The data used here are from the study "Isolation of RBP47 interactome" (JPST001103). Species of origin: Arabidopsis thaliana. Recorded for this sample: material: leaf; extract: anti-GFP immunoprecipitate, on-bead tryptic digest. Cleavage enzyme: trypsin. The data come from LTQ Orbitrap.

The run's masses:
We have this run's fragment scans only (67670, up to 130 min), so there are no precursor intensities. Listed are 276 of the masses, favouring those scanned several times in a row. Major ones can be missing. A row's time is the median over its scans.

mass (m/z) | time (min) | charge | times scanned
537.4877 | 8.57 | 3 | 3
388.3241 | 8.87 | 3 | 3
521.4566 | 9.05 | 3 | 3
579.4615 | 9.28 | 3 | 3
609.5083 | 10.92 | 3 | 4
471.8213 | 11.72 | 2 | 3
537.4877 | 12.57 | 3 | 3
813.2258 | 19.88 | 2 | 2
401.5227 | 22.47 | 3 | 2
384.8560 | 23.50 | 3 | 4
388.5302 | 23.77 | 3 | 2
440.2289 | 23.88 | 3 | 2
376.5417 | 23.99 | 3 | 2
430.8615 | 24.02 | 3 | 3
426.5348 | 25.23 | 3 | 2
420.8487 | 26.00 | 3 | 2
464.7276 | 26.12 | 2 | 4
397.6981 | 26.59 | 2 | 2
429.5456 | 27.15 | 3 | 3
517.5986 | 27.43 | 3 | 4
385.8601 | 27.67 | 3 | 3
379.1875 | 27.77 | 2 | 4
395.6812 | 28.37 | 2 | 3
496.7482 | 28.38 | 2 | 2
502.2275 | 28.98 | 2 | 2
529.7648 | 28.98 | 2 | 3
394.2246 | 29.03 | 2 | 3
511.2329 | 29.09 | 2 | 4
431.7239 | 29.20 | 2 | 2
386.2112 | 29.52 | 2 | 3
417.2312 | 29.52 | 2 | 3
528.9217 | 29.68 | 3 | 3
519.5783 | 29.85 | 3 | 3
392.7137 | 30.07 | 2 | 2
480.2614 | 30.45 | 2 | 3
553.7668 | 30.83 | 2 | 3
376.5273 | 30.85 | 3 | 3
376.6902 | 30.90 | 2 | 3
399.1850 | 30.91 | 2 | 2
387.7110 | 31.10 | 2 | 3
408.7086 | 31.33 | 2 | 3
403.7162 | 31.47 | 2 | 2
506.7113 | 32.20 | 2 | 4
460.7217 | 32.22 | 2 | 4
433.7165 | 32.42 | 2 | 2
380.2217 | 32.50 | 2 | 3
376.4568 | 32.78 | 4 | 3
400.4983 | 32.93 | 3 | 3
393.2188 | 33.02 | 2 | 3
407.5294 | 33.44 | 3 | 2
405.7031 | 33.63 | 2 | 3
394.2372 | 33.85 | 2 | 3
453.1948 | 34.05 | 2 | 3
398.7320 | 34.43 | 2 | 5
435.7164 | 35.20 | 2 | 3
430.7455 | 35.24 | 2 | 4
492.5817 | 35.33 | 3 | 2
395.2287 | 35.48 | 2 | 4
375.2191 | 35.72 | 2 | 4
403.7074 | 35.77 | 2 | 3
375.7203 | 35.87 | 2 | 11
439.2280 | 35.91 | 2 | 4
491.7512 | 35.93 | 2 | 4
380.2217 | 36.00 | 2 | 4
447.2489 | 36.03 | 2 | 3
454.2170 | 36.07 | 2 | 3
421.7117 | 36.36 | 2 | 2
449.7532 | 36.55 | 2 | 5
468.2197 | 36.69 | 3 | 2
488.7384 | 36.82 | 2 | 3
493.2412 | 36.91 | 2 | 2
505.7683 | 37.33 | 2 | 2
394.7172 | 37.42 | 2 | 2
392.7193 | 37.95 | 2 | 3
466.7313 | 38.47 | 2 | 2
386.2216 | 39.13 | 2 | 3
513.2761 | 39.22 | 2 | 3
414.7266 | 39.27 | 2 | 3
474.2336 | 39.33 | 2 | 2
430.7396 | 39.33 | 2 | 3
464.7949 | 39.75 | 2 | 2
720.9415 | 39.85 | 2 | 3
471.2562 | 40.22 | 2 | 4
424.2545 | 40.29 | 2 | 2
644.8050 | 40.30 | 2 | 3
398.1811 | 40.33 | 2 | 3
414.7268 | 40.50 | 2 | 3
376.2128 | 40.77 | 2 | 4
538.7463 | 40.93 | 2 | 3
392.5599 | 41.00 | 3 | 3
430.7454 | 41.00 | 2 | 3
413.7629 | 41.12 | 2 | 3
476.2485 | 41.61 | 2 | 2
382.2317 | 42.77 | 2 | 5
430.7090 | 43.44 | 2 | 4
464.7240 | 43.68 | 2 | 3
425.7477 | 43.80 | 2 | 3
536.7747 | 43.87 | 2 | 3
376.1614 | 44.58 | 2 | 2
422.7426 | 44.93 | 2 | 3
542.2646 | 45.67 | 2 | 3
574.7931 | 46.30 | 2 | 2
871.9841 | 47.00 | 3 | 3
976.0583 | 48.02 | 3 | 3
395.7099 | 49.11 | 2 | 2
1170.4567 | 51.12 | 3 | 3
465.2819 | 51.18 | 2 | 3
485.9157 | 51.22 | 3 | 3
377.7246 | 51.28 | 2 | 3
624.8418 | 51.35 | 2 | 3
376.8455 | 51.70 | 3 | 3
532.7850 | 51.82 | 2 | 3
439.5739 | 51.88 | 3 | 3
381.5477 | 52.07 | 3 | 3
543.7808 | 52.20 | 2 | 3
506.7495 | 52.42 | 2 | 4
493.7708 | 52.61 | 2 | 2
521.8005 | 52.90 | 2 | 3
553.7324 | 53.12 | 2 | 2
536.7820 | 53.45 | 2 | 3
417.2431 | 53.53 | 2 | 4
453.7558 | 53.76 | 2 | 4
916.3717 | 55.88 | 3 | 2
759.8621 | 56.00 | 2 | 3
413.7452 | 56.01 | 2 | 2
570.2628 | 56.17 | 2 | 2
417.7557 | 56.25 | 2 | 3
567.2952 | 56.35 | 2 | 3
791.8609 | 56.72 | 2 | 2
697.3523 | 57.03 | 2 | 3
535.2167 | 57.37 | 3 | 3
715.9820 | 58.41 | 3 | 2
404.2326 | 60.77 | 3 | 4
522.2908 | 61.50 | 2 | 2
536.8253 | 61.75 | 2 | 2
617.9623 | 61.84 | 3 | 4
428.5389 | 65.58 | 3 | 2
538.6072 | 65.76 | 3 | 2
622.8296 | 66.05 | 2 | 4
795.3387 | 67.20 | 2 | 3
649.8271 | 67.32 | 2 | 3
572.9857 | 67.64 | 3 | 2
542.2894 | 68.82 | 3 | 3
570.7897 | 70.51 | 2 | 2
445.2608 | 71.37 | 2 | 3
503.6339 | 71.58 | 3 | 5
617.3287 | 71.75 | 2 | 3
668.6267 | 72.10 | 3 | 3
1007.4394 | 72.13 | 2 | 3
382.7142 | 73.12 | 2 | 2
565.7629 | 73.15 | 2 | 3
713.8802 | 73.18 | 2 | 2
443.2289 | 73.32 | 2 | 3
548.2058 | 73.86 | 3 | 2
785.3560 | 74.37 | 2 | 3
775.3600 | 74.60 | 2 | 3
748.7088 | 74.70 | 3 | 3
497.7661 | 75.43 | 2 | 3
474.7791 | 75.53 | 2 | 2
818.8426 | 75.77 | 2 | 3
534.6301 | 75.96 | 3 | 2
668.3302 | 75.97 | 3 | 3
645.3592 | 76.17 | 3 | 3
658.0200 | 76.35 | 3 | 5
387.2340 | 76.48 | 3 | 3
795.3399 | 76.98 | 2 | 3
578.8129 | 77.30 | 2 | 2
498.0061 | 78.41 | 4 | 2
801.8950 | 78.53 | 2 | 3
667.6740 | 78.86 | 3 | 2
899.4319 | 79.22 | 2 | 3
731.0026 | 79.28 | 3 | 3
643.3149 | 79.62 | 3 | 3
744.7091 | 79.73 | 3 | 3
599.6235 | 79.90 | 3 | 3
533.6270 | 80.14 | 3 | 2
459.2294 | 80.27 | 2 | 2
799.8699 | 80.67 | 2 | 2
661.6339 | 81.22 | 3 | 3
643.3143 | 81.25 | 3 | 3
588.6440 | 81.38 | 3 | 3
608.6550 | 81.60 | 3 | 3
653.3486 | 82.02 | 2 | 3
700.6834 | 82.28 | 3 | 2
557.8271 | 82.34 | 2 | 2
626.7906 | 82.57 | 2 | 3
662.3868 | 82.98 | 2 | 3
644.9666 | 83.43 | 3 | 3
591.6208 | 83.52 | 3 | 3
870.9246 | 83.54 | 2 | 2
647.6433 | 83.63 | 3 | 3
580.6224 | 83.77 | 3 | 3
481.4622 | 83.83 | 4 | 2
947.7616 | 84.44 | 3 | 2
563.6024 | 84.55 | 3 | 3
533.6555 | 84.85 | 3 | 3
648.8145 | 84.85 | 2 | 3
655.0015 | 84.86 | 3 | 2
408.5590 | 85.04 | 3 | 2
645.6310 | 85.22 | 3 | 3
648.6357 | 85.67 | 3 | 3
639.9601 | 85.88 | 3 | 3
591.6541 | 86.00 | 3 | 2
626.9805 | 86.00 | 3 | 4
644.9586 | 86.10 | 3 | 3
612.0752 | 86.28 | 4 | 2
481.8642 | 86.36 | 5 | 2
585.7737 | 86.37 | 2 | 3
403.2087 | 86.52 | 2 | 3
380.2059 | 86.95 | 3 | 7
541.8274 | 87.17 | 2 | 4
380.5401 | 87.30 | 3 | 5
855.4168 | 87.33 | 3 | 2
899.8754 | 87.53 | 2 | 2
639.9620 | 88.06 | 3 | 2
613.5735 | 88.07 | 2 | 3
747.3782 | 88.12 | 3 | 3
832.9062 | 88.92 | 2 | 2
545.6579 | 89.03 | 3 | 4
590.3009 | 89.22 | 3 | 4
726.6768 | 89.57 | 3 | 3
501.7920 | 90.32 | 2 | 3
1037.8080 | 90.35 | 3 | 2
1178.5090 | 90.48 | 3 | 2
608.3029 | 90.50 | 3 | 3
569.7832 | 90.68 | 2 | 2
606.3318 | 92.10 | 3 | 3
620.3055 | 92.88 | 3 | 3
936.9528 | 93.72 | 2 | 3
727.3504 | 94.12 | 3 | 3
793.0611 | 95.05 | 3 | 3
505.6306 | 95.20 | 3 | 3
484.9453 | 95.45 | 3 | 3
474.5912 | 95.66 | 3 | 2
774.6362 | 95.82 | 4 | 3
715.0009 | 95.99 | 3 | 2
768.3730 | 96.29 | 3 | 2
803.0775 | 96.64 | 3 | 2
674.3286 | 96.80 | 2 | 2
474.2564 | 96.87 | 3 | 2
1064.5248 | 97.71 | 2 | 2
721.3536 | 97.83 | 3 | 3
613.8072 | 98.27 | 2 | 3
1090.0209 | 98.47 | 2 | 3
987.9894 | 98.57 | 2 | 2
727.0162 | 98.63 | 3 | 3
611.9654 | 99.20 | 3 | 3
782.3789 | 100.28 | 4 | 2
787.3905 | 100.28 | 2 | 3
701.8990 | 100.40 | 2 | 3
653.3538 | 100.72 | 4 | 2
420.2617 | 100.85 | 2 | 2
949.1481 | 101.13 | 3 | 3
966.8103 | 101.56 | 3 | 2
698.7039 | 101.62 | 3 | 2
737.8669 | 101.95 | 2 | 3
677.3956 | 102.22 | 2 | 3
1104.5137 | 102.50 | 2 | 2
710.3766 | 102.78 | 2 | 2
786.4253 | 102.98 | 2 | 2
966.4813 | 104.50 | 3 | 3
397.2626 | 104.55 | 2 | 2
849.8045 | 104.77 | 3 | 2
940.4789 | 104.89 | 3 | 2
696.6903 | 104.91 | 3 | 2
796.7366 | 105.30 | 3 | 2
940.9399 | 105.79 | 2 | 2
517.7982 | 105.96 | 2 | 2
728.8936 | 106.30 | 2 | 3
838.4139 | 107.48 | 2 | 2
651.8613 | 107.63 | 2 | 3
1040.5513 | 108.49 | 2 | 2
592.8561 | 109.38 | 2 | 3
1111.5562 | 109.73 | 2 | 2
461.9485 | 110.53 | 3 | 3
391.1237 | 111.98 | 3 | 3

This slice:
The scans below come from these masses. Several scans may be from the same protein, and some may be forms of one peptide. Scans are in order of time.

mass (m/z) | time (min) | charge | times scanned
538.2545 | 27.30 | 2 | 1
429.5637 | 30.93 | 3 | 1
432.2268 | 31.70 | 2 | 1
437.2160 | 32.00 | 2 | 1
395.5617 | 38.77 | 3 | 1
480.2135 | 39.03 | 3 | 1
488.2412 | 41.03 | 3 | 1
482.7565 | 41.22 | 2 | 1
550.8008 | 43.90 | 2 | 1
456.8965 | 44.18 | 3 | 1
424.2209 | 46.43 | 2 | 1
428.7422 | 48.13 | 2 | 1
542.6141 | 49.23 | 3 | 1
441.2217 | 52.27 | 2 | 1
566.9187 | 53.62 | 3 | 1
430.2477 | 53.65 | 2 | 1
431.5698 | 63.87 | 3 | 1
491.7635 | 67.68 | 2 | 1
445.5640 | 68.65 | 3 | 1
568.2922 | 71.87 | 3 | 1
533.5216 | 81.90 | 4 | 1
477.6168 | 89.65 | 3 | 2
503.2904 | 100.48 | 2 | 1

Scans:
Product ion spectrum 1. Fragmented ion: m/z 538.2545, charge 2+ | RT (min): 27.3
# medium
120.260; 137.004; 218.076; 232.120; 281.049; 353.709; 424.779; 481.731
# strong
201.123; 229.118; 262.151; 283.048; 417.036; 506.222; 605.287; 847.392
Explained peaks: 201.123 [a2], 229.118 [b2], 262.151 [y2], 506.222 [y4], 605.287 [y5], 847.392 [y7]
Assignment: VENQVEDSR (99%)

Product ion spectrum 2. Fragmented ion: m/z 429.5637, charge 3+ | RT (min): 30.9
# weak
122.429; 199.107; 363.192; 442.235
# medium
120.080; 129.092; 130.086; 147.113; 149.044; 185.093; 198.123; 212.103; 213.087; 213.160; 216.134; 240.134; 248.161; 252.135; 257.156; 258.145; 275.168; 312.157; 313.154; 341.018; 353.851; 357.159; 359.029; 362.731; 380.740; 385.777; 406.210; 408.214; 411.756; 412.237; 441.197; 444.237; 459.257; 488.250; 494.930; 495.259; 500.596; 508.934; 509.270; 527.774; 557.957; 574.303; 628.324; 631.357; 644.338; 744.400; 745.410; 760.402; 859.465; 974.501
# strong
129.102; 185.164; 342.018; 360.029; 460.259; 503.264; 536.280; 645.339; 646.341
Explained peaks: 129.102 [y1-H2O], 130.086 [y1-NH3], 147.113 [y1], 198.123 [b2-H2O], 199.107 [b2-NH3], 216.134 [b2], 252.135 [y4^2], 258.145 [y2-NH3], 275.168 [y2], 406.210 [y3], 503.264 [y4], 509.270 [b5-H2O], 527.774 [y9-NH3^2], 536.280 [y9^2], 631.357 [y5], 760.402 [y6], 859.465 [y7], 974.501 [y8]
Assignment: SKPDVEKPMQK (99%)

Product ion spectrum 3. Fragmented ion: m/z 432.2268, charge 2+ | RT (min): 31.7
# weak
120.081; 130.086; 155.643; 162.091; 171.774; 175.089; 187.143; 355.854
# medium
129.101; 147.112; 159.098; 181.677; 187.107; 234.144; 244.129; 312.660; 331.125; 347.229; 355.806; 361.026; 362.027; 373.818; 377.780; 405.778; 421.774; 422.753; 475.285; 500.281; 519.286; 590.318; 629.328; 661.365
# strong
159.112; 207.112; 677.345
Explained peaks: 129.101 [y1-H2O], 130.086 [y1-NH3], 147.112 [y1], 159.112 [a2], 187.107 [b2], 234.144 [y2], 331.125 [internal SDQ], 347.229 [y3], 475.285 [y4], 590.318 [y5], 677.345 [y6]
Assignment: SVSDQISK (99%)

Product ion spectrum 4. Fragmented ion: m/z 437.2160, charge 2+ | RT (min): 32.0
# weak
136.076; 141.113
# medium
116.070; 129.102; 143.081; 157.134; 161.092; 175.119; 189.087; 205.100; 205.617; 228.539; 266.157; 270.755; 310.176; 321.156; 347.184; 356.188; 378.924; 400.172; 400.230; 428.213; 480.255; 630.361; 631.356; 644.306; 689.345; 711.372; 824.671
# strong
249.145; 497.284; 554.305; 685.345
Explained peaks: 161.092 [a2], 175.119 [y1], 189.087 [b2], 249.145 [y4^2], 400.230 [y3], 428.213 [parent-H2O^2], 480.255 [y4-NH3], 497.284 [y4], 554.305 [y5], 685.345 [y6]
Assignment: STMGPPQR (99%)

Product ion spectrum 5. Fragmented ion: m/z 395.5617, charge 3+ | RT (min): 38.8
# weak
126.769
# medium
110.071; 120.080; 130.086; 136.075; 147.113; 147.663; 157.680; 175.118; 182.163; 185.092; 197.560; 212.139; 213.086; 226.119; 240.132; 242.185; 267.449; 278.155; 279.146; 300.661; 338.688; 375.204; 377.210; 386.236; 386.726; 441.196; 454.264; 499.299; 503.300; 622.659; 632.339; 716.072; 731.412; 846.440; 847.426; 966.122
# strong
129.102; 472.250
Explained peaks: 129.102 [y1-H2O], 130.086 [y1-NH3], 147.113 [y1], 242.185 [b2], 278.155 [y2], 375.204 [y3], 441.196 [internal PDVE], 454.264 [b4], 472.250 [y8^2], 503.300 [y4], 632.339 [y5], 731.412 [y6], 846.440 [y7]
Assignment: LKPDVEKPMK (99%)

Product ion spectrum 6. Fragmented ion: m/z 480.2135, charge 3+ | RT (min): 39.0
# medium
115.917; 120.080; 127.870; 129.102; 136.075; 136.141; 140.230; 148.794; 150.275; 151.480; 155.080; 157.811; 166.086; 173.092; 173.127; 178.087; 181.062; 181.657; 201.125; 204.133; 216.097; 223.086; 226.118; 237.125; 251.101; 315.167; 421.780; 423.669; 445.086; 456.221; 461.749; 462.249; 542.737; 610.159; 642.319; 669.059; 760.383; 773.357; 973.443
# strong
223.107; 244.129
Explained peaks: 129.102 [y1-H2O], 136.075 [Y immonium], 204.133 [y2], 223.107 [a2], 251.101 [b2], 456.221 [y4], 542.737 [y10-NH3^2], 642.319 [y6], 773.357 [y7], 973.443 [y9]
Assignment: SYSQAEMSVHDGK (99%)

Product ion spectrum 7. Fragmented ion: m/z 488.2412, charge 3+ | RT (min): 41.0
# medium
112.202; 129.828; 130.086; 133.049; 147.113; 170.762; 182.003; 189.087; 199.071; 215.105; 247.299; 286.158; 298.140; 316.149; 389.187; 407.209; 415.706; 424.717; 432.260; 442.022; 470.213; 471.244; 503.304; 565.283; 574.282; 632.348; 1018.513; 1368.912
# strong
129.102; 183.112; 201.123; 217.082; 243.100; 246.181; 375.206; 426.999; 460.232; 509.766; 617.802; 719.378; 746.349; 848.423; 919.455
Explained peaks: 129.102 [y1-H2O], 130.086 [y1-NH3], 147.113 [y1], 189.087 [internal SE-CO], 199.071 [internal SE-H2O], 201.123 [a2], 217.082 [internal SE], 298.140 [b3-H2O], 316.149 [b3], 375.206 [y3], 415.706 [y7-H2O^2], 424.717 [y7^2], 460.232 [y8^2], 503.304 [y4], 509.766 [y9^2], 565.283 [y10-H2O^2], 574.282 [y10^2], 617.802 [y11^2], 632.348 [y5], 719.378 [y6], 848.423 [y7], 919.455 [y8], 1018.513 [y9]
Assignment: EVSEVAESEKPMK (99%)

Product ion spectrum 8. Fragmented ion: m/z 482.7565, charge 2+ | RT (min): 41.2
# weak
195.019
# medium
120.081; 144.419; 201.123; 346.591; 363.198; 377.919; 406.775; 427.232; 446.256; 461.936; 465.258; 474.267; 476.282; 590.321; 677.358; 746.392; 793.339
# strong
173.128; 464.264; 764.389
Explained peaks: 173.128 [a2], 201.123 [b2], 363.198 [y3], 476.282 [y4], 590.321 [y5], 677.358 [y6], 764.389 [y7]
Assignment: SLSSNITSR (99%)

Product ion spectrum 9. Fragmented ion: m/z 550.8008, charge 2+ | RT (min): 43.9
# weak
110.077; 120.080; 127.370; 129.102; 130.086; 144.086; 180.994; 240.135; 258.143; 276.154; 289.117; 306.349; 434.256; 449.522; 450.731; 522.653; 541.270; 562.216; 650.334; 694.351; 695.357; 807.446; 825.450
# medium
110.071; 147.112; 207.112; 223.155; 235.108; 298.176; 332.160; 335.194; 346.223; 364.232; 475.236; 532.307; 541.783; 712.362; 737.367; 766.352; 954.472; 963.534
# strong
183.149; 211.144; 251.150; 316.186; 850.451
Explained peaks: 110.071 [H immonium], 129.102 [y1-H2O], 130.086 [y1-NH3], 147.112 [y1], 223.155 [a2], 251.150 [b2], 258.143 [y2-H2O], 276.154 [y2], 346.223 [b3-H2O], 364.232 [b3], 650.334 [y6], 694.351 [b7-H2O], 712.362 [b7], 737.367 [y7], 825.450 [b8], 850.451 [y8], 963.534 [y9]
Assignment: HLLSSSSIEK (99%)

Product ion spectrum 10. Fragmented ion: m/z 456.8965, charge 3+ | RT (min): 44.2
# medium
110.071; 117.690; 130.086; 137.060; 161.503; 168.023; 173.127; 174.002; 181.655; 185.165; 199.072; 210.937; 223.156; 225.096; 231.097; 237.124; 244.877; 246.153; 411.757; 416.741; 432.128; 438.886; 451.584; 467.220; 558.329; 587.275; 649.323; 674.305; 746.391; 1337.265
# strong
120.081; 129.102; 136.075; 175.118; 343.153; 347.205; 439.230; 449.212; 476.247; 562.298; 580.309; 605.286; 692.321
Explained peaks: 110.071 [H immonium], 175.118 [y1], 225.096 [internal HS], 231.097 [internal ET], 246.153 [y2], 347.205 [y3], 439.230 [a4], 449.212 [b4-H2O], 467.220 [b4], 476.247 [y4], 562.298 [b5-H2O], 580.309 [b5], 587.275 [y5-H2O], 605.286 [y5], 674.305 [y6-H2O], 692.321 [y6], 746.391 [b7-H2O]
Assignment: ELHSLPSEETAR (99%)

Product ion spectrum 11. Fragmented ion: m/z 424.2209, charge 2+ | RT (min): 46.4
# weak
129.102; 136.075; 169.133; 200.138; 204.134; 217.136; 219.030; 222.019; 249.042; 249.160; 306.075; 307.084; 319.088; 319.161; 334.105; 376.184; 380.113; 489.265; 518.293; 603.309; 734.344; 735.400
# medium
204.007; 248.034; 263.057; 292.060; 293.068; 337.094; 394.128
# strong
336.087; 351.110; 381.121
Explained peaks: 129.102 [y1-H2O], 200.138 [a2], 489.265 [y4], 734.344 [y6]
Assignment: LNMDNLK (90%)

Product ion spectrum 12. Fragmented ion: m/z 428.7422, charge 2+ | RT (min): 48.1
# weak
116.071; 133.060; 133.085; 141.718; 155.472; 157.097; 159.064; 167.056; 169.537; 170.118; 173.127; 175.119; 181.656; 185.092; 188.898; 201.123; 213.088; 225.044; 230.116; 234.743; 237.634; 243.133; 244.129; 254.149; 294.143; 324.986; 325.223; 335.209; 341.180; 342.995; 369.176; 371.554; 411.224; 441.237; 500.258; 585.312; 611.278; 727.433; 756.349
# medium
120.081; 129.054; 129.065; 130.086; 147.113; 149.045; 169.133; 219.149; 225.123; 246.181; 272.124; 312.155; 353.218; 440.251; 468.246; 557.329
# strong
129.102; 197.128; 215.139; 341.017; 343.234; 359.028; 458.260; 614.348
Explained peaks: 129.102 [y1-H2O], 130.086 [y1-NH3], 147.113 [y1], 157.097 [internal GV], 169.133 [internal PV-CO], 185.092 [internal DP-CO], 197.128 [internal PV], 213.088 [internal DP], 215.139 [a2], 225.123 [b2-H2O], 243.133 [b2], 246.181 [y2], 272.124 [internal GVD], 312.155 [internal VDP], 325.223 [y3-H2O], 343.234 [y3], 369.176 [internal GVDP], 411.224 [internal VDPV], 440.251 [y4-H2O], 441.237 [y4-NH3], 458.260 [y4], 557.329 [y5], 614.348 [y6], 727.433 [y7]
Assignment: EIGVDPVK (99%)

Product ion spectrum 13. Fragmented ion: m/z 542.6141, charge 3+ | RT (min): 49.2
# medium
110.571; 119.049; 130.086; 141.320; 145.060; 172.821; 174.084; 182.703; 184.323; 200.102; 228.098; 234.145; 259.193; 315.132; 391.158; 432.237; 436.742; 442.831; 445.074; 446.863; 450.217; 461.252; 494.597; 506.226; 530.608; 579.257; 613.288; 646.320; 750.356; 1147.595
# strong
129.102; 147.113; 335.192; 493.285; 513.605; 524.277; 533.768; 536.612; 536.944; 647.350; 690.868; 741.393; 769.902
Explained peaks: 129.102 [y1-H2O], 130.086 [y1-NH3], 145.060 [b2], 147.113 [y1], 228.098 [b3-H2O], 234.145 [y2], 315.132 [b4-H2O], 335.192 [y3], 450.217 [y4], 494.597 [y12^3], 513.605 [y13^3], 536.612 [parent-H2O^3], 536.944 [parent-NH3^3], 613.288 [y5], 646.320 [b11^2], 647.350 [y10^2], 690.868 [y11^2], 741.393 [y12^2], 769.902 [y13^2]
Assignment: SGTSPKRWIYDTSK (99%)

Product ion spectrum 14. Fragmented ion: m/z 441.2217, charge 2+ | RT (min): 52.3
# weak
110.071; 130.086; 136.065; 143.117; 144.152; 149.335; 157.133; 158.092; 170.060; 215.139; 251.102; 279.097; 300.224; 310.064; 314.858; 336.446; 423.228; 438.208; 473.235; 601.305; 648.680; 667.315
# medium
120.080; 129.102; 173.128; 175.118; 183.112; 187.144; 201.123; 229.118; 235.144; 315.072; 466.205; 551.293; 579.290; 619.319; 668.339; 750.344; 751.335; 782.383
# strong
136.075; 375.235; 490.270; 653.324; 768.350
Explained peaks: 136.075 [Y immonium], 158.092 [y1-NH3], 175.118 [y1], 201.123 [a2], 229.118 [b2], 251.102 [internal DY-CO], 279.097 [internal DY], 375.235 [y3], 473.235 [y4-NH3], 653.324 [y5], 750.344 [y6-H2O], 768.350 [y6]
Assignment: LDYDSLR (99%)

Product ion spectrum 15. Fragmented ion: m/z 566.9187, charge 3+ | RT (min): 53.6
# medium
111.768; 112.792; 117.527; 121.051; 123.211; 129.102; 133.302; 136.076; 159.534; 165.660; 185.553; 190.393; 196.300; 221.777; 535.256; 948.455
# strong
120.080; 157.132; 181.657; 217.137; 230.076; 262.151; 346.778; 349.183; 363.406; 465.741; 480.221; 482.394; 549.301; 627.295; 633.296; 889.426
Explained peaks: 120.080 [F immonium], 230.076 [b2], 262.151 [y2], 349.183 [y3], 480.221 [y4], 627.295 [y5]
Assignment: NDEKEINDNFMSSR (85%); else something unlisted (15%)

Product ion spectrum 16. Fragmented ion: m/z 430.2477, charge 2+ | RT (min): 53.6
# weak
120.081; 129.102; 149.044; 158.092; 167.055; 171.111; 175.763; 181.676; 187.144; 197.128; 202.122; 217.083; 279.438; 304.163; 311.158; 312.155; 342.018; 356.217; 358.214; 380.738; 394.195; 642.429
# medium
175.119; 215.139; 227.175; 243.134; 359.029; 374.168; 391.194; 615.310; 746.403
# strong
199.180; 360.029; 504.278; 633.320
Explained peaks: 158.092 [y1-NH3], 175.119 [y1], 199.180 [a2], 215.139 [internal LE-CO], 217.083 [internal SE], 227.175 [b2], 243.134 [internal LE], 304.163 [y2], 356.217 [b3], 374.168 [y3-NH3], 391.194 [y3], 504.278 [y4], 615.310 [y5-H2O], 633.320 [y5], 746.403 [y6]
Assignment: LLEISER (99%)

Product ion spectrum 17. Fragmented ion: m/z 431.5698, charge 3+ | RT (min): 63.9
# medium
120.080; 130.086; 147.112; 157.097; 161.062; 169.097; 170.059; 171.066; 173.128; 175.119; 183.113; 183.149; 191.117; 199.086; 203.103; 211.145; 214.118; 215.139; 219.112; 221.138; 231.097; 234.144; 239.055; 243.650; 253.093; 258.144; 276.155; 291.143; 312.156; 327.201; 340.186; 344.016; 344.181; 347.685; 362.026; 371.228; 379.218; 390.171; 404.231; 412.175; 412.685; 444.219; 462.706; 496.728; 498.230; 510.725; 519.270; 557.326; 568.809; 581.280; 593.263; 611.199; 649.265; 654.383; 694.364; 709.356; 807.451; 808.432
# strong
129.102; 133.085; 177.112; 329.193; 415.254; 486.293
Explained peaks: 129.102 [a2], 157.097 [b2], 175.119 [y1], 291.143 [y5^2], 329.193 [y3], 344.181 [internal TEI], 347.685 [y6^2], 404.231 [y7^2], 444.219 [y4], 519.270 [y9^2], 568.809 [y10^2], 581.280 [y5], 694.364 [y6], 807.451 [y7]
Assignment: GVVTEIIHDPGR (99%)

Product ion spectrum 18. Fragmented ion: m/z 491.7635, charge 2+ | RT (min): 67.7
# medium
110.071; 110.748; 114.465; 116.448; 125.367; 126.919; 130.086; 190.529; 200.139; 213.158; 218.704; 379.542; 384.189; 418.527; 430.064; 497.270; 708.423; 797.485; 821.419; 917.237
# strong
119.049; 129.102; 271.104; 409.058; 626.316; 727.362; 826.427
Relative to scan 17, this peptide measures about 310.18 Da lighter. Shifted by that mass: that scan's y5 to 271.104 (y2 here), y6 to 384.189 (y3 here), y7 to 497.270 (y4 here).
Explained peaks: 110.071 [H immonium], 129.102 [a2], 271.104 [y2], 384.189 [y3], 497.270 [y4], 626.316 [y5], 727.362 [y6], 826.427 [y7]
Assignment: GVVTEIIHD (99%)

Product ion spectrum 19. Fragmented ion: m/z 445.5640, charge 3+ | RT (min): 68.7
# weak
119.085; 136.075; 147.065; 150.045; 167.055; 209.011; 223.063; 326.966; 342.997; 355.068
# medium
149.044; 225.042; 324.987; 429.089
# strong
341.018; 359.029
Explained peaks: none
Assignment: no peptide assigned

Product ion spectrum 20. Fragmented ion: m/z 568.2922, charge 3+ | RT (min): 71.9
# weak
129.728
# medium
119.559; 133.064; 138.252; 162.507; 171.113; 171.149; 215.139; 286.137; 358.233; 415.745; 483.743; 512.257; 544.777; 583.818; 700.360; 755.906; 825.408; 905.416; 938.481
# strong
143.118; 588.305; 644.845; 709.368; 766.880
Explained peaks: 143.118 [a2], 171.113 [b2], 215.139 [internal LT], 286.137 [b3], 358.233 [y6^2], 415.745 [y7^2], 588.305 [y10^2], 644.845 [y11^2], 700.360 [y12-H2O^2], 709.368 [y12^2], 766.880 [y13^2]
Assignment: GLDELSEEDRLTVAR (90%)

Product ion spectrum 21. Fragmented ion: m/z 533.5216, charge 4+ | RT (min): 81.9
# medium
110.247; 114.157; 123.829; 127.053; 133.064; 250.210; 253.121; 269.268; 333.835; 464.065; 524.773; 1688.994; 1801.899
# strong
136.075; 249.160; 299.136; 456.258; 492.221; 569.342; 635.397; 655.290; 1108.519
Explained peaks: 136.075 [Y immonium], 456.258 [b4], 492.221 [y4], 569.342 [b5], 655.290 [y5], 1108.519 [y9]
Assignment: RVEAIYYKPQEVYDAMR (90%)

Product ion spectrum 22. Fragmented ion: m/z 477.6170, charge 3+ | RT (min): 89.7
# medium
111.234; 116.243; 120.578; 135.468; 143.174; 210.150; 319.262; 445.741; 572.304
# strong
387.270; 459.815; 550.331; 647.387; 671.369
Explained peaks: 387.270 [y3], 550.331 [y4], 572.304 [b5], 647.387 [y5], 671.369 [b6]
Assignment: SLKQDVLPYLVR (90%)

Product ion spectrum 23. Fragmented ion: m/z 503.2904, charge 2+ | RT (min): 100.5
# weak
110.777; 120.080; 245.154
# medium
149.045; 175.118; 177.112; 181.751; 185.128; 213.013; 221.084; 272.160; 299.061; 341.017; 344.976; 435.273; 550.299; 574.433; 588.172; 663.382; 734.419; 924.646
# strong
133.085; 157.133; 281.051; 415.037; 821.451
Explained peaks: 120.080 [F immonium], 157.133 [a2], 175.118 [y1], 185.128 [b2], 272.160 [b3], 435.273 [y3], 550.299 [y4], 663.382 [y5], 734.419 [y6], 821.451 [y7]
Assignment: ALSALDIFR (99%)

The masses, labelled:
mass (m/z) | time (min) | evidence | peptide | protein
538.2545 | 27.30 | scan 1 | VENQVEDSR | CIP7
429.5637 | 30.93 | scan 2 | SKPDVEKPMQK | Ribosomal protein L1p/L10e family (Q9LXT5)
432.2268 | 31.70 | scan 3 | SVSDQISK | CIP7
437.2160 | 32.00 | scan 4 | STMGPPQR | RPL10AB (or a close relative)
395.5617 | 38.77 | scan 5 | LKPDVEKPMK | Ribosomal protein L1p/L10e family (Q9LXT5)
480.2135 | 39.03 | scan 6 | SYSQAEMSVHDGK | CIP7
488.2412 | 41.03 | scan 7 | EVSEVAESEKPMK | Ribosomal protein L1p/L10e family (Q9LXT5)
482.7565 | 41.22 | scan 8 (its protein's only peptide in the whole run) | SLSSNITSR | CSN2 (rests on one peptide)
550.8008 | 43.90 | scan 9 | HLLSSSSIEK | Nucleolar protein (Q0WVM5)
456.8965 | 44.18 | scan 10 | ELHSLPSEETAR | CIP7
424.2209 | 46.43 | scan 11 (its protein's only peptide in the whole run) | LNMDNLK | CYP71B2 (rests on one peptide)
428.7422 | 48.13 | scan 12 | EIGVDPVK | Nucleolar protein (Q0WVM5)
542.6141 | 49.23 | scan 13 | SGTSPKRWIYDTSK | -
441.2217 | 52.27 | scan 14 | LDYDSLR | Nucleolar protein (Q0WVM5)
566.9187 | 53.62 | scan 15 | NDEKEINDNFMSSR | Nucleolar protein (Q0WVM5)
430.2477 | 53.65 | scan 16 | LLEISER | TIF3C1 (or a close relative)
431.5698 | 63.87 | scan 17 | GVVTEIIHDPGR | RPL8C (or a close relative)
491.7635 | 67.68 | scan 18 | GVVTEIIHD | RPL8C (or a close relative)
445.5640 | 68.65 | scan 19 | unknown | -
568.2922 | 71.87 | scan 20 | GLDELSEEDRLTVAR | atpB
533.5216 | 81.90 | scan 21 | RVEAIYYKPQEVYDAMR | TIF3C1
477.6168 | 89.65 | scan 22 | SLKQDVLPYLVR | Translation initiation factor eIF2B subunit gamma (Q1G3F7)
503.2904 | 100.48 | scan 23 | ALSALDIFR | Nucleolar protein (Q0WVM5)

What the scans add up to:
- Scans 1, 3, 6 and 10: 4 peptides of COP1-interacting protein 7 (CIP7, O80386). These scans cover residues 48-55, 556-568, 624-632 and 924-935 of its 1058 residues.
- Scans 2, 5 and 7: 3 peptides of Ribosomal protein L1p/L10e family (T20N10_10, Q9LXT5). These scans cover residues 353-365, 372-381 and 388-398 of its 446 residues.
- Scans 9, 12, 14, 15 and 23: 5 peptides of Nucleolar protein (At1g63810, Q0WVM5). These scans cover residues 23-29, 133-142, 281-289, 707-714 and 820-833 of its 1053 residues.
- Scans 16 and 21: 2 peptides of Eukaryotic translation initiation factor 3 subunit C (TIF3C1, O49160). These scans cover residues 418-434 and 648-654 of its 900 residues. 1 of the peptides could also come from a close relative.
- Scans 17 and 18: 2 peptides of Large ribosomal subunit protein uL2x (RPL8C, Q42064). These scans cover residues 43-54 of its 258 residues. Each could also come from a close relative.